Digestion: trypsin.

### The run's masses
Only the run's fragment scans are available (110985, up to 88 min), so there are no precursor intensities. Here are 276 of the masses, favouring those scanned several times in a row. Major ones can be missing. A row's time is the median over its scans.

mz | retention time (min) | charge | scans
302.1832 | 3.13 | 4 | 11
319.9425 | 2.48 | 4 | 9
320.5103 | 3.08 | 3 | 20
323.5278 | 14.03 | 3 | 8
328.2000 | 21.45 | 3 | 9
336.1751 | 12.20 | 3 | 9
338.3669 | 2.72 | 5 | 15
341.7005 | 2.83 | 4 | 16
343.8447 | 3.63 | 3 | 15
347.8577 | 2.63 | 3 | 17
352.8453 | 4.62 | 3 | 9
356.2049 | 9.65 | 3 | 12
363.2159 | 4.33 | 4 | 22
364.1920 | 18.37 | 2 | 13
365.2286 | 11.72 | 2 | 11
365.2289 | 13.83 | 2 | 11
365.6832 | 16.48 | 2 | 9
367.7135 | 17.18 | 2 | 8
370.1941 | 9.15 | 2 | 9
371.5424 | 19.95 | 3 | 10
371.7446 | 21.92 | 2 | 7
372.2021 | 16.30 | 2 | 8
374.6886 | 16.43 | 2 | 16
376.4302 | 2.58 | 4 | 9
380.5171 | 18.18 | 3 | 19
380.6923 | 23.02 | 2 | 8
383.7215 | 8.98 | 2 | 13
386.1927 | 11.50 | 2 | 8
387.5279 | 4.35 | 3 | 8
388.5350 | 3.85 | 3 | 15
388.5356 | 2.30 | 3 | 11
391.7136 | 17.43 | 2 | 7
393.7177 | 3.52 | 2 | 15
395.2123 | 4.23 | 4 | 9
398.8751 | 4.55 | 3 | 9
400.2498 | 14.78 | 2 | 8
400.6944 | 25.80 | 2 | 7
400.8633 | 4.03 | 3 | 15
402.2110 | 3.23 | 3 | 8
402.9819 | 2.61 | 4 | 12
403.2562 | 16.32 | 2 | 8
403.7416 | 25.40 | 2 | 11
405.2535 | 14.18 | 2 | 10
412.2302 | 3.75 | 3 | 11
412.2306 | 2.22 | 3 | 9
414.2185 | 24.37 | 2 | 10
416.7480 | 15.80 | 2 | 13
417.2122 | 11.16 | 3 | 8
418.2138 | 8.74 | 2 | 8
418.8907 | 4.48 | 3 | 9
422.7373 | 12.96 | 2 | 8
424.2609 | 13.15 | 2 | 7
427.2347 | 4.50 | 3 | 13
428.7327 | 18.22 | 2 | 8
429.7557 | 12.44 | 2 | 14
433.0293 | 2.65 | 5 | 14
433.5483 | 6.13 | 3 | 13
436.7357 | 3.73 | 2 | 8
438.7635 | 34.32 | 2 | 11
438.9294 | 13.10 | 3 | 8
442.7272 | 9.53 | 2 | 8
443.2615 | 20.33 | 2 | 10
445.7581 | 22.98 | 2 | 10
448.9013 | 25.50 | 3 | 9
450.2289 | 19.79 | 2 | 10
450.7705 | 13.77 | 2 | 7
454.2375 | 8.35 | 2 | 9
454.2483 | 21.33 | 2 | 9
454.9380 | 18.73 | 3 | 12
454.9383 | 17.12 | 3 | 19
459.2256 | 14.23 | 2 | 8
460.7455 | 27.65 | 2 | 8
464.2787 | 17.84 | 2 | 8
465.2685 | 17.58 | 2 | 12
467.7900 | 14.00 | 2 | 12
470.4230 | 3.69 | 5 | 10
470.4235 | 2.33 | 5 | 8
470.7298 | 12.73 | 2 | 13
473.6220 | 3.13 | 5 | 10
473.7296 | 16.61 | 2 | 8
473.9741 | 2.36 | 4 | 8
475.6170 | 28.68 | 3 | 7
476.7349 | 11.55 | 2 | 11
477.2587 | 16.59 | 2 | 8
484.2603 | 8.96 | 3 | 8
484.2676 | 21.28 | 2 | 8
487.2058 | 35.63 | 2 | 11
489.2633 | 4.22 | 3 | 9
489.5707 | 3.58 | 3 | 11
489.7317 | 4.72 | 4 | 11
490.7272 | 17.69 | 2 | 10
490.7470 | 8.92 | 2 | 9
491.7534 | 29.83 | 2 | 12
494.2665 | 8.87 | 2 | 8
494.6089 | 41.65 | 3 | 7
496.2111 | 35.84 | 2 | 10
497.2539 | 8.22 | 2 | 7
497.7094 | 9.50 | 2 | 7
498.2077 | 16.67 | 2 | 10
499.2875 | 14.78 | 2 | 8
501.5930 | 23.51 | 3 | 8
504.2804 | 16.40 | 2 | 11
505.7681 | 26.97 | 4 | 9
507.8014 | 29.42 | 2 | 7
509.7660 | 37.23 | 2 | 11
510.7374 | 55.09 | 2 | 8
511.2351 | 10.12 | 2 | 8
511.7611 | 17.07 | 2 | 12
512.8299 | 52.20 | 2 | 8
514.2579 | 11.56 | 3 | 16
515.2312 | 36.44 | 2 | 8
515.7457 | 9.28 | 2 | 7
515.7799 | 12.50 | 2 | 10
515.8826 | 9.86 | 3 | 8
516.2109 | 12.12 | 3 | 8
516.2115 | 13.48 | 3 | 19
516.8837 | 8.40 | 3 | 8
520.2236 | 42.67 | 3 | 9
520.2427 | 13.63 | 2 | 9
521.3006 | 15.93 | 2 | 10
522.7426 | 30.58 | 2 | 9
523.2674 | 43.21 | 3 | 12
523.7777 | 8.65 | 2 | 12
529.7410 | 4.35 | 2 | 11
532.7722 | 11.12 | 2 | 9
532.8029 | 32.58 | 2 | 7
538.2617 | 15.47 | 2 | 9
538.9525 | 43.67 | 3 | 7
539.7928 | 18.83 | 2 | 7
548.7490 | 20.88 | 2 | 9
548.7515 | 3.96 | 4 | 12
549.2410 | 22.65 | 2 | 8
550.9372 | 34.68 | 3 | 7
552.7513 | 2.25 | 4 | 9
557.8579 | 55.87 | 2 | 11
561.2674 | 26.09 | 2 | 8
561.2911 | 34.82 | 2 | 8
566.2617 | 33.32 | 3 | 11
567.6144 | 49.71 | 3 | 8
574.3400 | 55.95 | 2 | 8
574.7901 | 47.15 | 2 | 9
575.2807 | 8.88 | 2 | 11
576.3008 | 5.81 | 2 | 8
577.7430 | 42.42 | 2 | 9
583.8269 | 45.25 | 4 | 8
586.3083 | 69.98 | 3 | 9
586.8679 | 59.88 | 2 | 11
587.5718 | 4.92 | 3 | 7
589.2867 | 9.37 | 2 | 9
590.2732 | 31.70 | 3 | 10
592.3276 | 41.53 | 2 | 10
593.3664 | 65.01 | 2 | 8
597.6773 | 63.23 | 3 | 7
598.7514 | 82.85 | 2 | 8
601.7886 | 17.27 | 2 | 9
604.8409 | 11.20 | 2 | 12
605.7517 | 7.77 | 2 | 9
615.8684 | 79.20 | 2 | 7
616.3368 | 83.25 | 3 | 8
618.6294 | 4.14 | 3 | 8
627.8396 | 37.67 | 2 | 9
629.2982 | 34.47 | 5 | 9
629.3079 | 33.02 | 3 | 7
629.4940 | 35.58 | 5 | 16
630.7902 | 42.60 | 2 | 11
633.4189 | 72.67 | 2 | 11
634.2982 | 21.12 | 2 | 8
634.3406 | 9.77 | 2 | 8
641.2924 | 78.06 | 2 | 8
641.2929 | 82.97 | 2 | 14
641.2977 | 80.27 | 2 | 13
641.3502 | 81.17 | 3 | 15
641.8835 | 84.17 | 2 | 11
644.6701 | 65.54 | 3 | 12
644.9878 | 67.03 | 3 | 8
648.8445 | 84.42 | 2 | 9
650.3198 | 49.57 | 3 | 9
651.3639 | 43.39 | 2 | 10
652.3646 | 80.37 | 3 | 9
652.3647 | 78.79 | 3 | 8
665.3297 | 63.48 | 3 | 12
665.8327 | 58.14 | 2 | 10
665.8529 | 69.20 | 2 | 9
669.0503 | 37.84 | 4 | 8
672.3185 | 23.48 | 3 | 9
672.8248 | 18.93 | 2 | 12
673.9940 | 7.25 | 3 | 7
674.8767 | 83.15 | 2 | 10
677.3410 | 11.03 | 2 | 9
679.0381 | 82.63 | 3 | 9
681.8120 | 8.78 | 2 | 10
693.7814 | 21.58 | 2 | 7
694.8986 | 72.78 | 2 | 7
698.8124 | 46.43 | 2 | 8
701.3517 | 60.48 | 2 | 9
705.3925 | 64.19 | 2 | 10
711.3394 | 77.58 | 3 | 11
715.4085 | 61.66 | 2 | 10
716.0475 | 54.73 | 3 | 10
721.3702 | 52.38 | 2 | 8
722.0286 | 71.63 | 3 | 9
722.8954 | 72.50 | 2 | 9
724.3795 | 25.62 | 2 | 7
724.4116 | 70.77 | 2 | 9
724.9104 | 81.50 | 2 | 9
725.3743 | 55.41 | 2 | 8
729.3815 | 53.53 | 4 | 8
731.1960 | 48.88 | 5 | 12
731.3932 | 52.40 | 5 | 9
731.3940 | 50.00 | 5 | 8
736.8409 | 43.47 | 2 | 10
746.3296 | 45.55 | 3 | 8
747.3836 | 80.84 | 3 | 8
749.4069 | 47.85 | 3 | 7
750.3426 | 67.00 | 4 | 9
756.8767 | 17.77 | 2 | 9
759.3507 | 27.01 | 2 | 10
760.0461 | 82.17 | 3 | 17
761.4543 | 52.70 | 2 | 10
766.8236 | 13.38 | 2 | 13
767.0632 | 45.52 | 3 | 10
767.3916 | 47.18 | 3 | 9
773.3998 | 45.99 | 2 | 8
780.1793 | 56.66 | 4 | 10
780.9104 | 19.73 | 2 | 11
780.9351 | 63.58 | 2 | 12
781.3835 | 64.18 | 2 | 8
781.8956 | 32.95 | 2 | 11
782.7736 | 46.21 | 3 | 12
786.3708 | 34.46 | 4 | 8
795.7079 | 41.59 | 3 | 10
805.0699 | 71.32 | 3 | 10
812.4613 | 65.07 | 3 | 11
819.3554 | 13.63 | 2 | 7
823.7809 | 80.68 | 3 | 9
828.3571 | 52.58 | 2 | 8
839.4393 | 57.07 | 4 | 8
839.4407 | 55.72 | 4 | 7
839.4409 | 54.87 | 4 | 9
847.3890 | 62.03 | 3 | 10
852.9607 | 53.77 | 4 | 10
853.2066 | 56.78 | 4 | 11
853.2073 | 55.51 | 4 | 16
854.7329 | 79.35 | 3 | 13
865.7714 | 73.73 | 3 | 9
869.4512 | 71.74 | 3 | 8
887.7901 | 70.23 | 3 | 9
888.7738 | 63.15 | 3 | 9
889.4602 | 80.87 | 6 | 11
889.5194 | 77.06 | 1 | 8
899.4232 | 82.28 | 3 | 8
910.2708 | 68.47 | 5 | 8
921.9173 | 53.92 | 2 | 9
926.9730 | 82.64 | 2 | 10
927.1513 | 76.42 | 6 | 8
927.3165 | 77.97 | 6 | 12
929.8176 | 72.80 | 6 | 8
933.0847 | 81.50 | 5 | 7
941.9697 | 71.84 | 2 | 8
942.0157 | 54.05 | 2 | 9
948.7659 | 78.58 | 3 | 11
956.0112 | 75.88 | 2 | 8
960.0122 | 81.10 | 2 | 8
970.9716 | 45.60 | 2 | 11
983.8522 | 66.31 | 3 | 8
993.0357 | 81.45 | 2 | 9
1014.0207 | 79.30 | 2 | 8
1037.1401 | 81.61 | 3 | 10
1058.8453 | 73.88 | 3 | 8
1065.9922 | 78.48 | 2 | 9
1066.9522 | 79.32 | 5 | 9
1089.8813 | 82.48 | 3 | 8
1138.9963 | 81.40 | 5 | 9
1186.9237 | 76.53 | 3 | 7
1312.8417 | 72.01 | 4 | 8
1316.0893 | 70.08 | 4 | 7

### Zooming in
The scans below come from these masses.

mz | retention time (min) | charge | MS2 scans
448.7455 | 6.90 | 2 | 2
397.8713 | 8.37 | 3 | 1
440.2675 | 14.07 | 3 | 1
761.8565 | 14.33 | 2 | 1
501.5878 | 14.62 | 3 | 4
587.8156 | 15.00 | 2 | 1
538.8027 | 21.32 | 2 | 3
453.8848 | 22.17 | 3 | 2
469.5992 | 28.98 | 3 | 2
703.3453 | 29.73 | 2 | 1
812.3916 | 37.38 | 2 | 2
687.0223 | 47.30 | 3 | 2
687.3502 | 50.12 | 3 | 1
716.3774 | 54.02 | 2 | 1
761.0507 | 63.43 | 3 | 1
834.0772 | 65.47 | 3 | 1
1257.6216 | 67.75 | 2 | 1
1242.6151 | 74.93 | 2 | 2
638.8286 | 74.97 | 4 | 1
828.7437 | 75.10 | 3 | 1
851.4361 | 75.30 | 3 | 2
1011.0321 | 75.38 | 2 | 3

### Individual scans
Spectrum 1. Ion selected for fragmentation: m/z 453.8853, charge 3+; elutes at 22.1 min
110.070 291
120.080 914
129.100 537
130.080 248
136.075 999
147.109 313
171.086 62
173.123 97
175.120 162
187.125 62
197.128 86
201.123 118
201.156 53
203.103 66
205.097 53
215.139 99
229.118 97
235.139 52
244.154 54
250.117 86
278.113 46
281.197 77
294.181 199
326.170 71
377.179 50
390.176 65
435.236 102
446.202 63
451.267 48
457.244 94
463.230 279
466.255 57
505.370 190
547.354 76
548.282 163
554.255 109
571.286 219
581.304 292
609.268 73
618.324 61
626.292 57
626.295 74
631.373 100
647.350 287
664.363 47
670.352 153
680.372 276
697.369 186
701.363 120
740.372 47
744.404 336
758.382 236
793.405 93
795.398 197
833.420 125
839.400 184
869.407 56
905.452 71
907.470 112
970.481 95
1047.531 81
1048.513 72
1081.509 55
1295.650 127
Fragment ions: imm(Y) (136.075), imm(F) (120.080), imm(H) (110.070), b4-CH4SO (463.230), y4 (571.286), y2 (294.181), b7-CH4SO (839.400), y5 (670.352), y6 (833.420), y4-NH3 (554.255), y7 (970.481), y3 (457.244), b2-CH4SO (197.128), b3-CH4SO (326.170), b3 (390.176), b5-CH4SO (626.292), y8-H2O (1081.509), int YVN (377.179)
ID: M(+15.99)LEHYVNYFK
Certainty: 95%
Next best: none

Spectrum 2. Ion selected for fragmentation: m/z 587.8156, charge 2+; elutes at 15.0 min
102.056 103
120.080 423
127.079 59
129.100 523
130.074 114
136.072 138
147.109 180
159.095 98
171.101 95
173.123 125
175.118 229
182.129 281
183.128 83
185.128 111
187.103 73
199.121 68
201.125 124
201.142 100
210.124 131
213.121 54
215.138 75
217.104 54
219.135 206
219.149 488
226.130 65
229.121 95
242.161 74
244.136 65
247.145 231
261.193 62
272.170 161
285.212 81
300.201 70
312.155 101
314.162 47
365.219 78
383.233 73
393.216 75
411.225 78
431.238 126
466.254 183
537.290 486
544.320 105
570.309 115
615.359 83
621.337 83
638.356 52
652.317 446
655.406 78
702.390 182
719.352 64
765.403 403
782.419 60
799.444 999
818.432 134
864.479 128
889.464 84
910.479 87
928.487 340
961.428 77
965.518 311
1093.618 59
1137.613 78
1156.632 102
Fragment ions: y7 (799.444), a2 (219.149), imm(F) (120.080), y8 (928.487), b2 (247.145), y1 (175.118), y6 (702.390), y3 (431.238), y4 (544.320), imm(E) (102.056), y8-H2O (910.479), y5 (615.359), y7-NH3 (782.419)
ID: FVEPSAIQQR
Certainty: 99%
Next best: none

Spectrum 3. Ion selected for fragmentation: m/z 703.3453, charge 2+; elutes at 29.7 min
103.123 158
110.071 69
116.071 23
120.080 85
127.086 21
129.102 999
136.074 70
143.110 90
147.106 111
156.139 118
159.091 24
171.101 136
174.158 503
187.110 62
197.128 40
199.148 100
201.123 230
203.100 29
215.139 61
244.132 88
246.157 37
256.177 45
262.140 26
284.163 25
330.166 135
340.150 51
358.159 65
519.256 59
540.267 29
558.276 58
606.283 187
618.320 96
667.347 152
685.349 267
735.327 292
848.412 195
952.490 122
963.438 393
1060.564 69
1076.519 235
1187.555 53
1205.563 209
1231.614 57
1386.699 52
Fragment ions: y9 (963.438), y7 (735.327), y10 (1076.519), b2 (201.123), y11 (1205.563), y8 (848.412), y6 (606.283), b3 (330.166), int ELD (358.159), y5 (519.256), b5 (558.276), y11-H2O (1187.555), int ELD-H2O (340.150), y2 (246.157), b5-H2O (540.267)
ID: SIELDIESGSEAR
Certainty: 99%
Next best: none

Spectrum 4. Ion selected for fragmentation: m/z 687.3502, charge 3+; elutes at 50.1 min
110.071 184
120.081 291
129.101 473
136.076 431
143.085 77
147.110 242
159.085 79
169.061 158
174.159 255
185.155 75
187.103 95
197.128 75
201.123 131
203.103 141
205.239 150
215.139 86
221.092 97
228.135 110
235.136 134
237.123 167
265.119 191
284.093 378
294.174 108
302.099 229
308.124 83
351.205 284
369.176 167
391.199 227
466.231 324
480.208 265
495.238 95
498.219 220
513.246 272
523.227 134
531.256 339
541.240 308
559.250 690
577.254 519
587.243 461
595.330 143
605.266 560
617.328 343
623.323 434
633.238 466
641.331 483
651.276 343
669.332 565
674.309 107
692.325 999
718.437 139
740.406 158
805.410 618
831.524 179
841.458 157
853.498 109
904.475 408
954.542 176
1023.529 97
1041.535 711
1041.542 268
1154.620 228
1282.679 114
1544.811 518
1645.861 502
Fragment ions: y6 (692.325), y9 (1041.535), y7 (805.410), y13 (1544.811), y14 (1645.861), y1-H2O (129.101), imm(Y) (136.076), y8 (904.475), y4 (466.231), imm(F) (120.081), y3 (351.205), y1 (147.110), b3 (302.099), y10 (1154.620), int YVQ (391.199), b5-H2O (498.219), int TY (265.119), imm(H) (110.071), int TY-CO (237.123), b2-H2O (169.061), y11 (1282.679), int VQ (228.135), y6-H2O (674.309), y9-H2O (1023.529), int LT (215.139), int LT-H2O (197.128)
ID: EGDLTYVQIHVLPEN(+0.98)GFK
Certainty: 99%
Next best: none

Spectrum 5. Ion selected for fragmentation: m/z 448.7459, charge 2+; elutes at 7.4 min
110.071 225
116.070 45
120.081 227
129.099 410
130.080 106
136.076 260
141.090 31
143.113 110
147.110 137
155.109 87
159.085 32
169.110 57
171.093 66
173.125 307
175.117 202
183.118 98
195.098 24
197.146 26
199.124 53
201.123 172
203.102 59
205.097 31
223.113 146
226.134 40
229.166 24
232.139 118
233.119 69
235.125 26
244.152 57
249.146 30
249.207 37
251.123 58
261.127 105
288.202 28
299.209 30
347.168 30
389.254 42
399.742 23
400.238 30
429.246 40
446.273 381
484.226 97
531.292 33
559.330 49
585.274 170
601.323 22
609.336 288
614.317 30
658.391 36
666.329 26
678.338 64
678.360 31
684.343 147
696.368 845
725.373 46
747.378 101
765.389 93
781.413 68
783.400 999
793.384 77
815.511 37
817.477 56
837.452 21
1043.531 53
Fragment ions: y7 (783.400), y6 (696.368), y4 (446.273), y5 (609.336), imm(Y) (136.076), y1 (175.117), b2 (201.123), y7-H2O (765.389), y3 (389.254), y4-NH3 (429.246), y6-H2O (678.360), y2 (288.202)
ID: LSSYGTIR
Certainty: 99%
Next best: none

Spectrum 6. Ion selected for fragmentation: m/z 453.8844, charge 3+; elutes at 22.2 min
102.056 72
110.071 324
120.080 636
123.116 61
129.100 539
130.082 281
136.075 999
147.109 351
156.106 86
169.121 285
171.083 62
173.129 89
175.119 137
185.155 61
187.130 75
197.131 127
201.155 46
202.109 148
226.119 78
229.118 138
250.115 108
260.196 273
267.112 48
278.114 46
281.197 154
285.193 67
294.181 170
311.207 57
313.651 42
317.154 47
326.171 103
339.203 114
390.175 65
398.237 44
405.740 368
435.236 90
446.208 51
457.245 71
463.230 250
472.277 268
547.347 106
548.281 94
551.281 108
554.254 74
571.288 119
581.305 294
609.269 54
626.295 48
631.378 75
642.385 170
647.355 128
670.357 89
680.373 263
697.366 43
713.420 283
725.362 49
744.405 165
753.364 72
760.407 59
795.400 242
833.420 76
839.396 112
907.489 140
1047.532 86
The same precursor as scan 1 and at about the same time. Recurring here: that scan's y2, y3, y4, y5 and y6.
Fragment ions: imm(Y) (136.075), imm(F) (120.080), imm(H) (110.071), b4-CH4SO (463.230), y2 (294.181), y4 (571.288), b3-CH4SO (326.171), y5 (670.357), y6 (833.420), imm(E) (102.056), y3 (457.245), b6-CH4SO (725.362), b5-CH4SO (626.295)
ID: M(+15.99)LEHYVNYFK
Certainty: 95%
Next best: none

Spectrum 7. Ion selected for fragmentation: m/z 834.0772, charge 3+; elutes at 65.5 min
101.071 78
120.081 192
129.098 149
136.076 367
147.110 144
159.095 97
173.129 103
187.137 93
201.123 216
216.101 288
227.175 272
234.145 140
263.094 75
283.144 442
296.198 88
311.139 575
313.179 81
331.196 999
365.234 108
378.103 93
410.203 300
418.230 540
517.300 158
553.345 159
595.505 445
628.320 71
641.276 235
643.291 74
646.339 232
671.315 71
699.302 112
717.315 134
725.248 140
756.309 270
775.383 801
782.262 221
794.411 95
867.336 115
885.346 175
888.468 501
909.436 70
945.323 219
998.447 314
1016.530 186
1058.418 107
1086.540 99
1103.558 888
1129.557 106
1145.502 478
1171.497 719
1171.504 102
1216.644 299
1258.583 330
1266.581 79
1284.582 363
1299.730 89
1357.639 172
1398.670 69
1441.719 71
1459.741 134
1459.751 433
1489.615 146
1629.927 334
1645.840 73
Fragment ions: y3 (331.196), y10 (1103.558), y7 (775.383), b10 (1171.497), y4 (418.230), y8 (888.468), imm(Y) (136.076), b11 (1284.582), y11 (1216.644), b2 (227.175), y6 (646.339), int IS (201.123), y9 (1016.530), y5 (517.300), int PSYDM(+15.99)D (725.248), y2 (234.145), int IS-CO (173.129), y10-NH3 (1086.540), b7 (794.411), b11-H2O (1266.581), imm(Q) (101.071), b8 (909.436)
ID: LLYGPSYDM(+15.99)DLISQIEEVSPSK
Certainty: 99%
Next best: none

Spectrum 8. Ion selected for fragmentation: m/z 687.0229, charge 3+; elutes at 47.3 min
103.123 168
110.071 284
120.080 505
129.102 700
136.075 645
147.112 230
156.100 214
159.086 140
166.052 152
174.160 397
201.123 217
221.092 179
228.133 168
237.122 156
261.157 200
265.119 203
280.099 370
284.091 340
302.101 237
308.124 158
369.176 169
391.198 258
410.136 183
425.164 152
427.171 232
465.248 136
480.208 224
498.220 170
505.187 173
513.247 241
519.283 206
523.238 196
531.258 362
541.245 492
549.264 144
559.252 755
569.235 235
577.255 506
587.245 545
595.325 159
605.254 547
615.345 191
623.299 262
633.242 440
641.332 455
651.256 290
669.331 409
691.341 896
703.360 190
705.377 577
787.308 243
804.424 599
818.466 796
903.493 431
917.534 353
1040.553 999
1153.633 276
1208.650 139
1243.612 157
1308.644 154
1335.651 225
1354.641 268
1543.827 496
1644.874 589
Against scan 4, this peptide measures about 0.98 Da lighter. Shared peaks include scan 4's b3 and y1. Shifted by that mass: scan 4's y4 to 465.248, y6 to 691.341, y7 to 804.424, y8 to 903.493, y9 to 1040.553.
Fragment ions: y9 (1040.553), y6 (691.341), y1-H2O (129.102), imm(Y) (136.075), y7 (804.424), y14 (1644.874), imm(F) (120.080), y13 (1543.827), y8 (903.493), b3-H2O (284.091), imm(H) (110.071), y10 (1153.633), int YVQ (391.198), b3 (302.101), y1 (147.112), b5-H2O (498.220), y4 (465.248)
ID: EGDLTYVQIHVLPENGFK
Certainty: 99%
Next best: none

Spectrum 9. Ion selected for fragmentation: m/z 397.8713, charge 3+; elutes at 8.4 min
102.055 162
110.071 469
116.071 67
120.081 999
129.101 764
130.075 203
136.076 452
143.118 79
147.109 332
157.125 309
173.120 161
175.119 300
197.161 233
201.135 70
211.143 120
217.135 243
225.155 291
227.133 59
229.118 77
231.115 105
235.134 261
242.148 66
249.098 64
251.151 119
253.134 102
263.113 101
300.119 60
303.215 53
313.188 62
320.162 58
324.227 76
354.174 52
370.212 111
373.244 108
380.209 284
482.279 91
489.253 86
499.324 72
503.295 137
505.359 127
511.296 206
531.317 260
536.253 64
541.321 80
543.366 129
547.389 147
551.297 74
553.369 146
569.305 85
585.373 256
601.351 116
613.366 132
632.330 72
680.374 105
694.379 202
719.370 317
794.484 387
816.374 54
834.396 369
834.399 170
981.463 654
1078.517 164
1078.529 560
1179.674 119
Fragment ions: imm(F) (120.081), y8 (981.463), y7 (834.396), y6 (719.370), y1 (175.119), y9 (1078.517), imm(E) (102.055), y4 (503.295), b2 (211.143), y5 (632.330), y2 (303.215)
ID: LPFDSEEAKR
Certainty: 99%
Next best: none

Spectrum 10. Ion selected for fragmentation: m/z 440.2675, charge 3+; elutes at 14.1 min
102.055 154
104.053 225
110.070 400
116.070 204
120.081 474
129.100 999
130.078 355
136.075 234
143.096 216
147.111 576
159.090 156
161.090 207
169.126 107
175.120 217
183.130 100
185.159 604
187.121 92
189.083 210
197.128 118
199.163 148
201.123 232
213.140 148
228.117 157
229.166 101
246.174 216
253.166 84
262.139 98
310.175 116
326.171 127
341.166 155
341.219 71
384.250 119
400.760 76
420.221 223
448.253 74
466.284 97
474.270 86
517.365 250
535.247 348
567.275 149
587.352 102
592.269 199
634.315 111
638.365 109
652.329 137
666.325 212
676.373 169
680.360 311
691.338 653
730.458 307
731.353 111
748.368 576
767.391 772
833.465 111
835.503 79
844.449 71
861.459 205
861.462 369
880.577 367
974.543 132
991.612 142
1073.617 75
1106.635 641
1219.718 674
Fragment ions: y11 (1219.718), y10 (1106.635), y1 (147.111), y9 (991.612), b3-H2O (310.175), b6 (638.365), b4-H2O (466.284), y8 (835.503), b10 (1073.617), y6^2 (341.219)
ID: VIDRPGPPQLVK
Certainty: 70%
Next best: none

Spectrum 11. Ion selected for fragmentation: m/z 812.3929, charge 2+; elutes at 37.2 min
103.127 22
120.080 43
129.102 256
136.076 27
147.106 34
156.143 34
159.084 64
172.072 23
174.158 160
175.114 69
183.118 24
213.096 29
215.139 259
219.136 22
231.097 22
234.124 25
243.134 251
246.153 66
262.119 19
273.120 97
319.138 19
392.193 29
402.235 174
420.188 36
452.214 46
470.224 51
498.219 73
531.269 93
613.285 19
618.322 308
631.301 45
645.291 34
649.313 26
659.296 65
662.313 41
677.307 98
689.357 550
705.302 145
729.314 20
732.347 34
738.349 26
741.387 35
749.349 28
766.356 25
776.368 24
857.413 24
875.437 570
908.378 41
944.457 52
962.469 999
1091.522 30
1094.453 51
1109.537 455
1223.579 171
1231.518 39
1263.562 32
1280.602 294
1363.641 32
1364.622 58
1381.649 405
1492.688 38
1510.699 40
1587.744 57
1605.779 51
Fragment ions: y9 (962.469), y8 (875.437), y7 (689.357), y10 (1109.537), y13 (1381.649), y6 (618.322), y12 (1280.602), a2 (215.139), b2 (243.134), y11 (1223.579), int TGN (273.120), b5-NH3 (498.219), y2 (246.153), y13-NH3 (1364.622), y9-H2O (944.457), imm(F) (120.080), b6 (662.313), y14 (1510.699), y14-H2O (1492.688), int TGNF (420.188), b6-NH3 (645.291), y13-H2O (1363.641), y10-H2O (1091.522), b7 (749.349), int NF-CO (234.124), int GN (172.072), int ET (231.097), int NF (262.119), int GNF (319.138)
ID: IETGNFSWASEGVAR
Certainty: 99%
Next best: none

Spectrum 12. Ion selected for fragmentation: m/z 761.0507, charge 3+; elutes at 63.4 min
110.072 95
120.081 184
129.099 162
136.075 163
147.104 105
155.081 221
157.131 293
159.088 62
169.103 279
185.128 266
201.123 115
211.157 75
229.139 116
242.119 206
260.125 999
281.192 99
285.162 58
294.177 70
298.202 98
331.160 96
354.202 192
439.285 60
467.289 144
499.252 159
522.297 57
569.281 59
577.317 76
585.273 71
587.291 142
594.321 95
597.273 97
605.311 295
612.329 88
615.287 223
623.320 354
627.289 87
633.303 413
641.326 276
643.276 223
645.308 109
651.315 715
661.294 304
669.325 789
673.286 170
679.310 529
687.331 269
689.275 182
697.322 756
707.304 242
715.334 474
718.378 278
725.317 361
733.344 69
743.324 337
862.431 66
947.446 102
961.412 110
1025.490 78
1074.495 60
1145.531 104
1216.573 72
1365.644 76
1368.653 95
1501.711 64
Fragment ions: y3 (260.125), a2 (157.131), b2 (185.128), imm(F) (120.081), imm(Y) (136.075), y6 (499.252), y4 (331.160), y7-H2O (594.321), y7 (612.329), b10 (1025.490), b9 (862.431)
ID: AIISGSADFYSNTGALTLPAAPGS
Certainty: 90%
Next best: none

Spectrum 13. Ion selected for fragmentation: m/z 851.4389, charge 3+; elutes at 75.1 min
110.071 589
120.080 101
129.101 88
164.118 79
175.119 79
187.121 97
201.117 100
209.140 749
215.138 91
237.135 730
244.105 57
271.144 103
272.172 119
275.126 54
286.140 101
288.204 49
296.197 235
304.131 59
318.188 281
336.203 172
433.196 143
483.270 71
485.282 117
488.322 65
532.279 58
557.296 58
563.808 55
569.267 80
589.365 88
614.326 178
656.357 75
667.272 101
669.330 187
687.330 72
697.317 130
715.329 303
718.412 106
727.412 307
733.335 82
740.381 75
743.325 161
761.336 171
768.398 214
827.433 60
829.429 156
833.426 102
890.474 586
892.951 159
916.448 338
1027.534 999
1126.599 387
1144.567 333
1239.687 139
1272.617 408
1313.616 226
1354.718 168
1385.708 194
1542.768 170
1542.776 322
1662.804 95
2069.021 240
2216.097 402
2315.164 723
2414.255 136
Fragment ions: y8 (1027.534), a2 (209.140), b2 (237.135), imm(H) (110.071), y7 (890.474), y9 (1126.599), y13 (1542.776), y6 (727.412), b3-H2O (318.188), b12 (1313.616), b7 (768.398), b6 (669.330), y5 (614.326), b3 (336.203), y11 (1354.718), y15^2 (892.951), y10 (1239.687), y2 (272.172), y4 (485.282), imm(F) (120.080), int GEV (286.140), y1 (175.119), b4 (483.270), y9^2 (563.808)
ID: HVVFGEVLEGMDIVHYIENVPR
Certainty: 99%
Next best: none
Another precursor seems to contribute: LTVLQDISIFSSYGR [z=2] - b2 (215.138), y5 (569.267), y8 (916.448), y10 (1144.567), y11 (1272.617), y12 (1385.708)

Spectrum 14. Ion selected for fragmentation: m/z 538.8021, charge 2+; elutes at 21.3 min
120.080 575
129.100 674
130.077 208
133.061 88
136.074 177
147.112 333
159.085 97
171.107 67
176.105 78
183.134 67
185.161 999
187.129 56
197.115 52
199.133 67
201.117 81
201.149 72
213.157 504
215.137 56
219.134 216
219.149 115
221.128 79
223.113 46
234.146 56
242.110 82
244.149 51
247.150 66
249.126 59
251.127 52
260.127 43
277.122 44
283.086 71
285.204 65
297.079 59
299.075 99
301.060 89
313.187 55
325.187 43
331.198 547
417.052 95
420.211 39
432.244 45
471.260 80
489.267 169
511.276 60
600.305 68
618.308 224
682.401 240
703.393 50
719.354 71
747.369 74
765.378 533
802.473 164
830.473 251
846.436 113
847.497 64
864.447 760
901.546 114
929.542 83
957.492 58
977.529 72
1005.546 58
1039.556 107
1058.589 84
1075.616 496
Fragment ions: y8 (864.447), imm(F) (120.080), y3 (331.198), y7 (765.378), b2 (213.157), y1 (147.112), y6 (618.308), y5 (489.267), y8-H2O (846.436), y5-H2O (471.260), y7-H2O (747.369), y9 (977.529), y6-H2O (600.305), y2 (234.146), y3-H2O (313.187), y4 (432.244)
ID: VIVFEGTPSK
Certainty: 99%
Next best: none

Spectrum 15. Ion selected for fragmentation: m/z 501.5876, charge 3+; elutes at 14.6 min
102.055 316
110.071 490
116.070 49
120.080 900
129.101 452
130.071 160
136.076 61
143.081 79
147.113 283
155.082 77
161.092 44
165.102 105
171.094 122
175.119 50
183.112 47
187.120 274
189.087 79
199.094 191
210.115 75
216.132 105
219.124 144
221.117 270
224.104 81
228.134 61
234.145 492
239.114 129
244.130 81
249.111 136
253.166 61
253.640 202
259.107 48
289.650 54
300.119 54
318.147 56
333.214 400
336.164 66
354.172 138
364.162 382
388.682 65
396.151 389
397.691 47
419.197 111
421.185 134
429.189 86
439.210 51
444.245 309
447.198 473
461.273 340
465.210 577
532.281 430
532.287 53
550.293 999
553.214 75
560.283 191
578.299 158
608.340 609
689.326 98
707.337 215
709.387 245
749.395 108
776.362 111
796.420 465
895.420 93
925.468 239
Fragment ions: imm(F) (120.080), y5 (608.340), b4 (465.210), y2 (234.145), imm(H) (110.071), b4-H2O (447.198), y7 (796.420), y1-H2O (129.101), y3 (333.214), b3 (364.162), y4 (461.273), imm(E) (102.055), y4-NH3 (444.245), y1 (147.113), y6 (709.387), y8 (925.468), b6 (707.337), b5-H2O (560.283), b5 (578.299), b6^2 (354.172), int HT (239.114), b7-H2O (776.362), y2-H2O (216.132), b6-H2O (689.326), b8 (895.420), b4-H2O^2 (224.104), int ST (189.087), a3 (336.164), b7-H2O^2 (388.682), int QV (228.134), b5^2 (289.650), b8-H2O^2 (439.210), b7^2 (397.691), int ST-CO (161.092)
ID: PEHTIESTFQVSK
Certainty: 99%
Next best: none

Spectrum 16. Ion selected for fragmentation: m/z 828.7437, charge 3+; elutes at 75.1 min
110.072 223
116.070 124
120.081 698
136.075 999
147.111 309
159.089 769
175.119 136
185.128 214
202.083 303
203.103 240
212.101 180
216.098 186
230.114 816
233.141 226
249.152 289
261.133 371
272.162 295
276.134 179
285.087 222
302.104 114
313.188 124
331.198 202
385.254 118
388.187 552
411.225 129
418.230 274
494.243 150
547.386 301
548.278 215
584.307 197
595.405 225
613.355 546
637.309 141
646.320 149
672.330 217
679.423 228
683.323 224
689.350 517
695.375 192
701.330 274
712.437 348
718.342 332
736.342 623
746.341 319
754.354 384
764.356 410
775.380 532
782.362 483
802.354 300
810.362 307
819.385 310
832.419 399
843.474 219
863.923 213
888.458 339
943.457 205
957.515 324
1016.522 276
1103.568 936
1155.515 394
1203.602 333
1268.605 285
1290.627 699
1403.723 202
Compared with scan 7, this peptide measures about 16.00 Da lighter. Recurring here: scan 7's y3, y4, y7, y8, y9 and y10. Shifted by that mass: scan 7's b10 to 1155.515, b11 to 1268.605.
Fragment ions: imm(Y) (136.075), y10 (1103.568), y7 (775.380), b10 (1155.515), y8 (888.458), y1 (147.111), b11 (1268.605), y9 (1016.522), y4 (418.230), y3 (331.198), y3-H2O (313.188)
ID: LLYGPSYDMDLISQIEEVSPSK
Certainty: 90%
Next best: none

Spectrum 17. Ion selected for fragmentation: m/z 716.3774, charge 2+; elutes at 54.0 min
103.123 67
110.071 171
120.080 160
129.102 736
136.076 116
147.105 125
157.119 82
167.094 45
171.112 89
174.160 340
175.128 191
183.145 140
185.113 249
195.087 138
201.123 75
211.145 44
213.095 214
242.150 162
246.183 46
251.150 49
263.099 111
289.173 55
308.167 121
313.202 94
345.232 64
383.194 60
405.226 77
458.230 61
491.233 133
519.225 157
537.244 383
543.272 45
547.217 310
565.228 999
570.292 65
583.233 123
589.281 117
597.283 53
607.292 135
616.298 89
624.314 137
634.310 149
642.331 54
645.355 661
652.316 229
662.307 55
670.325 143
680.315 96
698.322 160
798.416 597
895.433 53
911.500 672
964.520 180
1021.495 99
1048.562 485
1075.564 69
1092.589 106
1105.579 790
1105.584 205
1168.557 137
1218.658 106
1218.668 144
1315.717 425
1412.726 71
Fragment ions: y9 (1105.579), y7 (911.500), y6 (798.416), y8 (1048.562), y11 (1315.717), imm(H) (110.071), imm(F) (120.080), b6-H2O^2 (308.167), imm(Y) (136.076), y10 (1218.658), int PIGH (405.226), b4 (383.194), b8 (895.433)
ID: DPIGHLFDVYVR via the M+1 peak
Certainty: 99%
Next best: none

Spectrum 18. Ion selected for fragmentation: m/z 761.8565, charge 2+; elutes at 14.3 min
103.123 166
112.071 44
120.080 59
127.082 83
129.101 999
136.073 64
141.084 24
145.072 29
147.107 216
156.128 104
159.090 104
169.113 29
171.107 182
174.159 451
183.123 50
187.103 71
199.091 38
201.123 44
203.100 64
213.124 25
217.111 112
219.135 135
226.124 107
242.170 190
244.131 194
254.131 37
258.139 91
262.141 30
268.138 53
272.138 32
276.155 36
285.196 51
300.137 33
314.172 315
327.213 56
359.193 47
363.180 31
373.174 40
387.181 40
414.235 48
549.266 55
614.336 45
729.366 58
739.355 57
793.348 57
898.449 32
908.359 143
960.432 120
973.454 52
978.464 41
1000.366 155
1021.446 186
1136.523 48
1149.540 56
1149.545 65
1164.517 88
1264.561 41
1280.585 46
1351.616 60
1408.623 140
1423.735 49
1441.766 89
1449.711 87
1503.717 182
Fragment ions: y1-H2O (129.101), y8 (1021.446), y7 (908.359), y12 (1408.623), imm(W) (159.090), y11 (1351.616), b7 (729.366), y6 (793.348), y9 (1149.540), y4 (549.266), b9 (973.454), y10 (1264.561), b4 (373.174), y2 (276.155)
ID: LGSDKLDEDSWEK via the M+1 peak
Certainty: 99%
Next best: none

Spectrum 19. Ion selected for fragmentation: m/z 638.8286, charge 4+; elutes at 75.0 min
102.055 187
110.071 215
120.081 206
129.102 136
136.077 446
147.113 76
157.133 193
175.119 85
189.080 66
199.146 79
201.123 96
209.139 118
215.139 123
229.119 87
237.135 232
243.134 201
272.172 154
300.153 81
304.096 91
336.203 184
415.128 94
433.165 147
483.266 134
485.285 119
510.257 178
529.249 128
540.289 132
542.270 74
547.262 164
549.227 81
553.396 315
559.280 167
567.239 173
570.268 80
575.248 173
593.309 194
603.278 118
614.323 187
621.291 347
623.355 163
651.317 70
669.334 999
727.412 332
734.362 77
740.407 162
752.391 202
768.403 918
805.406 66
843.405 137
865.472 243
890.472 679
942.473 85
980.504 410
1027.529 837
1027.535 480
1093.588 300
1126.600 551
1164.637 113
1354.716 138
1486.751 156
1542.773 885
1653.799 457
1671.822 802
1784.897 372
The same neutral mass as scan 13, at another charge and at about the same time. Recurring here: scan 13's y4, y5, y6, y7, y8, y9, y11 and y13.
Fragment ions: b6 (669.334), b7 (768.403), y13 (1542.773), y14 (1671.822), y7 (890.472), y9 (1126.600), y8 (1027.535), y14-H2O (1653.799), imm(Y) (136.077), y15 (1784.897), y6 (727.412), b2 (237.135), imm(H) (110.071), imm(F) (120.081), int LE (243.134), imm(E) (102.055), y5 (614.323), b3 (336.203), a7 (740.407), y2 (272.172), y11 (1354.716), b4 (483.266), b5 (540.289), int LE-CO (215.139), y4 (485.285), a2 (209.139), int EV-CO (201.123), int GMD (304.096), int EV (229.119), y1 (175.119), int LEG (300.153), int VV (199.146), b6-H2O (651.317)
ID: HVVFGEVLEGMDIVHYIENVPR
Certainty: 99%
Next best: none
Another precursor seems to contribute: LALDIEIATYR [z=2] - y5 (623.355), y6 (752.391), y7 (865.472), y8 (980.504), y9 (1093.588)

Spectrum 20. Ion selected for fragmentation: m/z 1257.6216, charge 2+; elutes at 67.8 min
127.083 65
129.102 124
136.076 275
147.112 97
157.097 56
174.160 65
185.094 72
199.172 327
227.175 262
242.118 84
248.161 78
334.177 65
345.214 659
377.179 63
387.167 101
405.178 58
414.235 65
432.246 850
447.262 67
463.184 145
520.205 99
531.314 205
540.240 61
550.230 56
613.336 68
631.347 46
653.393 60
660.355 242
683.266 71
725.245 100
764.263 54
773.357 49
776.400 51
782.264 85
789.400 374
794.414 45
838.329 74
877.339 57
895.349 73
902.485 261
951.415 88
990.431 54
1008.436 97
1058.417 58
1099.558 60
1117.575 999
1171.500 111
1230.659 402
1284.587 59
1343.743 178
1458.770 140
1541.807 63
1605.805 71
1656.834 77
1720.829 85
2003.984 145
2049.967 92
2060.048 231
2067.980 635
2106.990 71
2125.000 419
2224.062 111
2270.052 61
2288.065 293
Fragment ions: nothing assigned
ID: not identified

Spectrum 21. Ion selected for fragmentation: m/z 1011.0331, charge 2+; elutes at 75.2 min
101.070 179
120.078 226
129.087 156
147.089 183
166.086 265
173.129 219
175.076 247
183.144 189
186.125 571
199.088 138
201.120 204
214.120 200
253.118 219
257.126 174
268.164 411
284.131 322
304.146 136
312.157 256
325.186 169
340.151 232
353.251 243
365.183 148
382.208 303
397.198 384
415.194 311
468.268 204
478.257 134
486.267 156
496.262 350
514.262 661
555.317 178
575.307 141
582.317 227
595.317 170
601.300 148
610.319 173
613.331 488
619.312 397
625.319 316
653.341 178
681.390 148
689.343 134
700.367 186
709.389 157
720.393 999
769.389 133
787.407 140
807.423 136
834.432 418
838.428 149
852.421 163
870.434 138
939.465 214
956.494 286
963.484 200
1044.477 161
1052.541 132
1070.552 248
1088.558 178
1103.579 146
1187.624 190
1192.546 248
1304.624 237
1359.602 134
Fragment ions: y7 (720.393), b5 (514.262), b6 (613.331), y8 (834.432), int PLG (268.164), b4 (415.194), int NPLG (382.208), y1 (166.086), b11-H2O (1070.552), y3 (340.151), y2 (253.118), b12 (1187.624), b7 (700.367), imm(Q) (101.070), b11 (1088.558), int PLGISS (555.317), b6-H2O (595.317), int NPL (325.186), a5 (486.267), b9-H2O (870.434), b8-H2O (769.389)
ID: ASQQVVSSTSLVNPLGISSF
Certainty: 99%
Next best: none

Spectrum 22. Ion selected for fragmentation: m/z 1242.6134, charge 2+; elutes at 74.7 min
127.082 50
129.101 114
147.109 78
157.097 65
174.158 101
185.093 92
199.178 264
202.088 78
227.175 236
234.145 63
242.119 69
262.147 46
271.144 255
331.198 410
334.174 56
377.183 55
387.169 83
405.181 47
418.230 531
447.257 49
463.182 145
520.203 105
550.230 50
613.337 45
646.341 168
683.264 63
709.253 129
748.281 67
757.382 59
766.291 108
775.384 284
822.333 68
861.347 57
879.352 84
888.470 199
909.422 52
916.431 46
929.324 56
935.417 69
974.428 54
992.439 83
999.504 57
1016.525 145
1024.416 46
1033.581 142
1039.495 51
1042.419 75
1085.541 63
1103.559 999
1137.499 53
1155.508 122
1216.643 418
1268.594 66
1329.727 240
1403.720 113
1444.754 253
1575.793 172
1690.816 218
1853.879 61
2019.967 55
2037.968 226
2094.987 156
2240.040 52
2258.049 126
The same neutral mass as scan 16, in a different charge state and at about the same time. Recurring here: scan 16's b10, b11, y3, y4, y7, y8, y9 and y10.
Fragment ions: y10 (1103.559), y4 (418.230), y11 (1216.643), y3 (331.198), y7 (775.384), a2 (199.178), y13 (1444.754), y12 (1329.727), b2 (227.175), y18 (2037.968), y15 (1690.816), y8 (888.470), y14 (1575.793), y6 (646.341), y19 (2094.987), int PSYD (463.182), y9 (1016.525), int PSYDMD (709.253), y20 (2258.049), b10 (1155.508), y1-H2O (129.101), int PS (185.093), b11 (1268.594), int PS-CO (157.097), y2 (234.145), y10-H2O (1085.541), y16 (1853.879), y9-NH3 (999.504), int LYG (334.174), y18-H2O (2019.967), b10-H2O (1137.499), y20-H2O (2240.040), y19-NH3^2 (1039.495), b4 (447.257), b6-H2O (613.337)
ID: LLYGPSYDMDLISQIEEVSPSK
Certainty: 99%
Next best: none

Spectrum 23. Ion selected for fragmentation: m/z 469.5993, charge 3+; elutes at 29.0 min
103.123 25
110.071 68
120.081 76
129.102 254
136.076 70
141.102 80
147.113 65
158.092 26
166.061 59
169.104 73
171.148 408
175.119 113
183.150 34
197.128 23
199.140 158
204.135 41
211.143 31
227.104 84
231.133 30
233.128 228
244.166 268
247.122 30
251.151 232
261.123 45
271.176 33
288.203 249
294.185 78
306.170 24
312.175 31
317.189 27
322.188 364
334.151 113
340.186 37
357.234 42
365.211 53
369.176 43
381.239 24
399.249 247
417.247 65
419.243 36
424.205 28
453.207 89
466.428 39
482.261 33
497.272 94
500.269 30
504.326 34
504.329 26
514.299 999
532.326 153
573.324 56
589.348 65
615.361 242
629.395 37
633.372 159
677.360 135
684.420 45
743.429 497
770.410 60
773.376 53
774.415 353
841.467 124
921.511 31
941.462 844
Fragment ions: y4 (514.299), b3 (322.188), y6 (774.415), y2 (288.203), b6-H2O (615.361), b2 (251.151), int PY-CO (233.128), b6 (633.372), b5 (532.326), y5 (677.360), y1 (175.119), y4-NH3 (497.272), int PE (227.104), imm(Y) (136.076), imm(H) (110.071), y3 (417.247), int PY (261.123), int PEL (340.186), b4 (419.243), int PL-CO (183.150), y2-NH3 (271.176), int PL (211.143), b6^2 (317.189), y1-NH3 (158.092), a5 (504.329)
ID: IHAPLTPYPELR
Certainty: 99%
Next best: none

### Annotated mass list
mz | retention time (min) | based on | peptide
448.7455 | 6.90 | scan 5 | LSSYGTIR
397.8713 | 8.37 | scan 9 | LPFDSEEAKR
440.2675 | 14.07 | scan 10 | VIDRPGPPQLVK (uncertain)
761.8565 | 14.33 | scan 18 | LGSDKLDEDSWEK via the M+1 peak
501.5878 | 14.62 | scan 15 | PEHTIESTFQVSK
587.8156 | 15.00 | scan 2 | FVEPSAIQQR
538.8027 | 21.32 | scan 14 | VIVFEGTPSK
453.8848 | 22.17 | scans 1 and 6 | M(+15.99)LEHYVNYFK
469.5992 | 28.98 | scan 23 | IHAPLTPYPELR
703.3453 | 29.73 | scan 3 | SIELDIESGSEAR
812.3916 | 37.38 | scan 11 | IETGNFSWASEGVAR
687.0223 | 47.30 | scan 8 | EGDLTYVQIHVLPENGFK
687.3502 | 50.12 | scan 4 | EGDLTYVQIHVLPEN(+0.98)GFK
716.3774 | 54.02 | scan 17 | DPIGHLFDVYVR via the M+1 peak
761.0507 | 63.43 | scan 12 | AIISGSADFYSNTGALTLPAAPGS
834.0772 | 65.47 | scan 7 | LLYGPSYDM(+15.99)DLISQIEEVSPSK
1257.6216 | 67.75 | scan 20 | unknown
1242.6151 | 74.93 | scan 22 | LLYGPSYDMDLISQIEEVSPSK
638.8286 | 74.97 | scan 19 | HVVFGEVLEGMDIVHYIENVPR
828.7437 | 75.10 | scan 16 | LLYGPSYDMDLISQIEEVSPSK
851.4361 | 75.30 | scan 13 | HVVFGEVLEGMDIVHYIENVPR
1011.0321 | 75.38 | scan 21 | ASQQVVSSTSLVNPLGISSF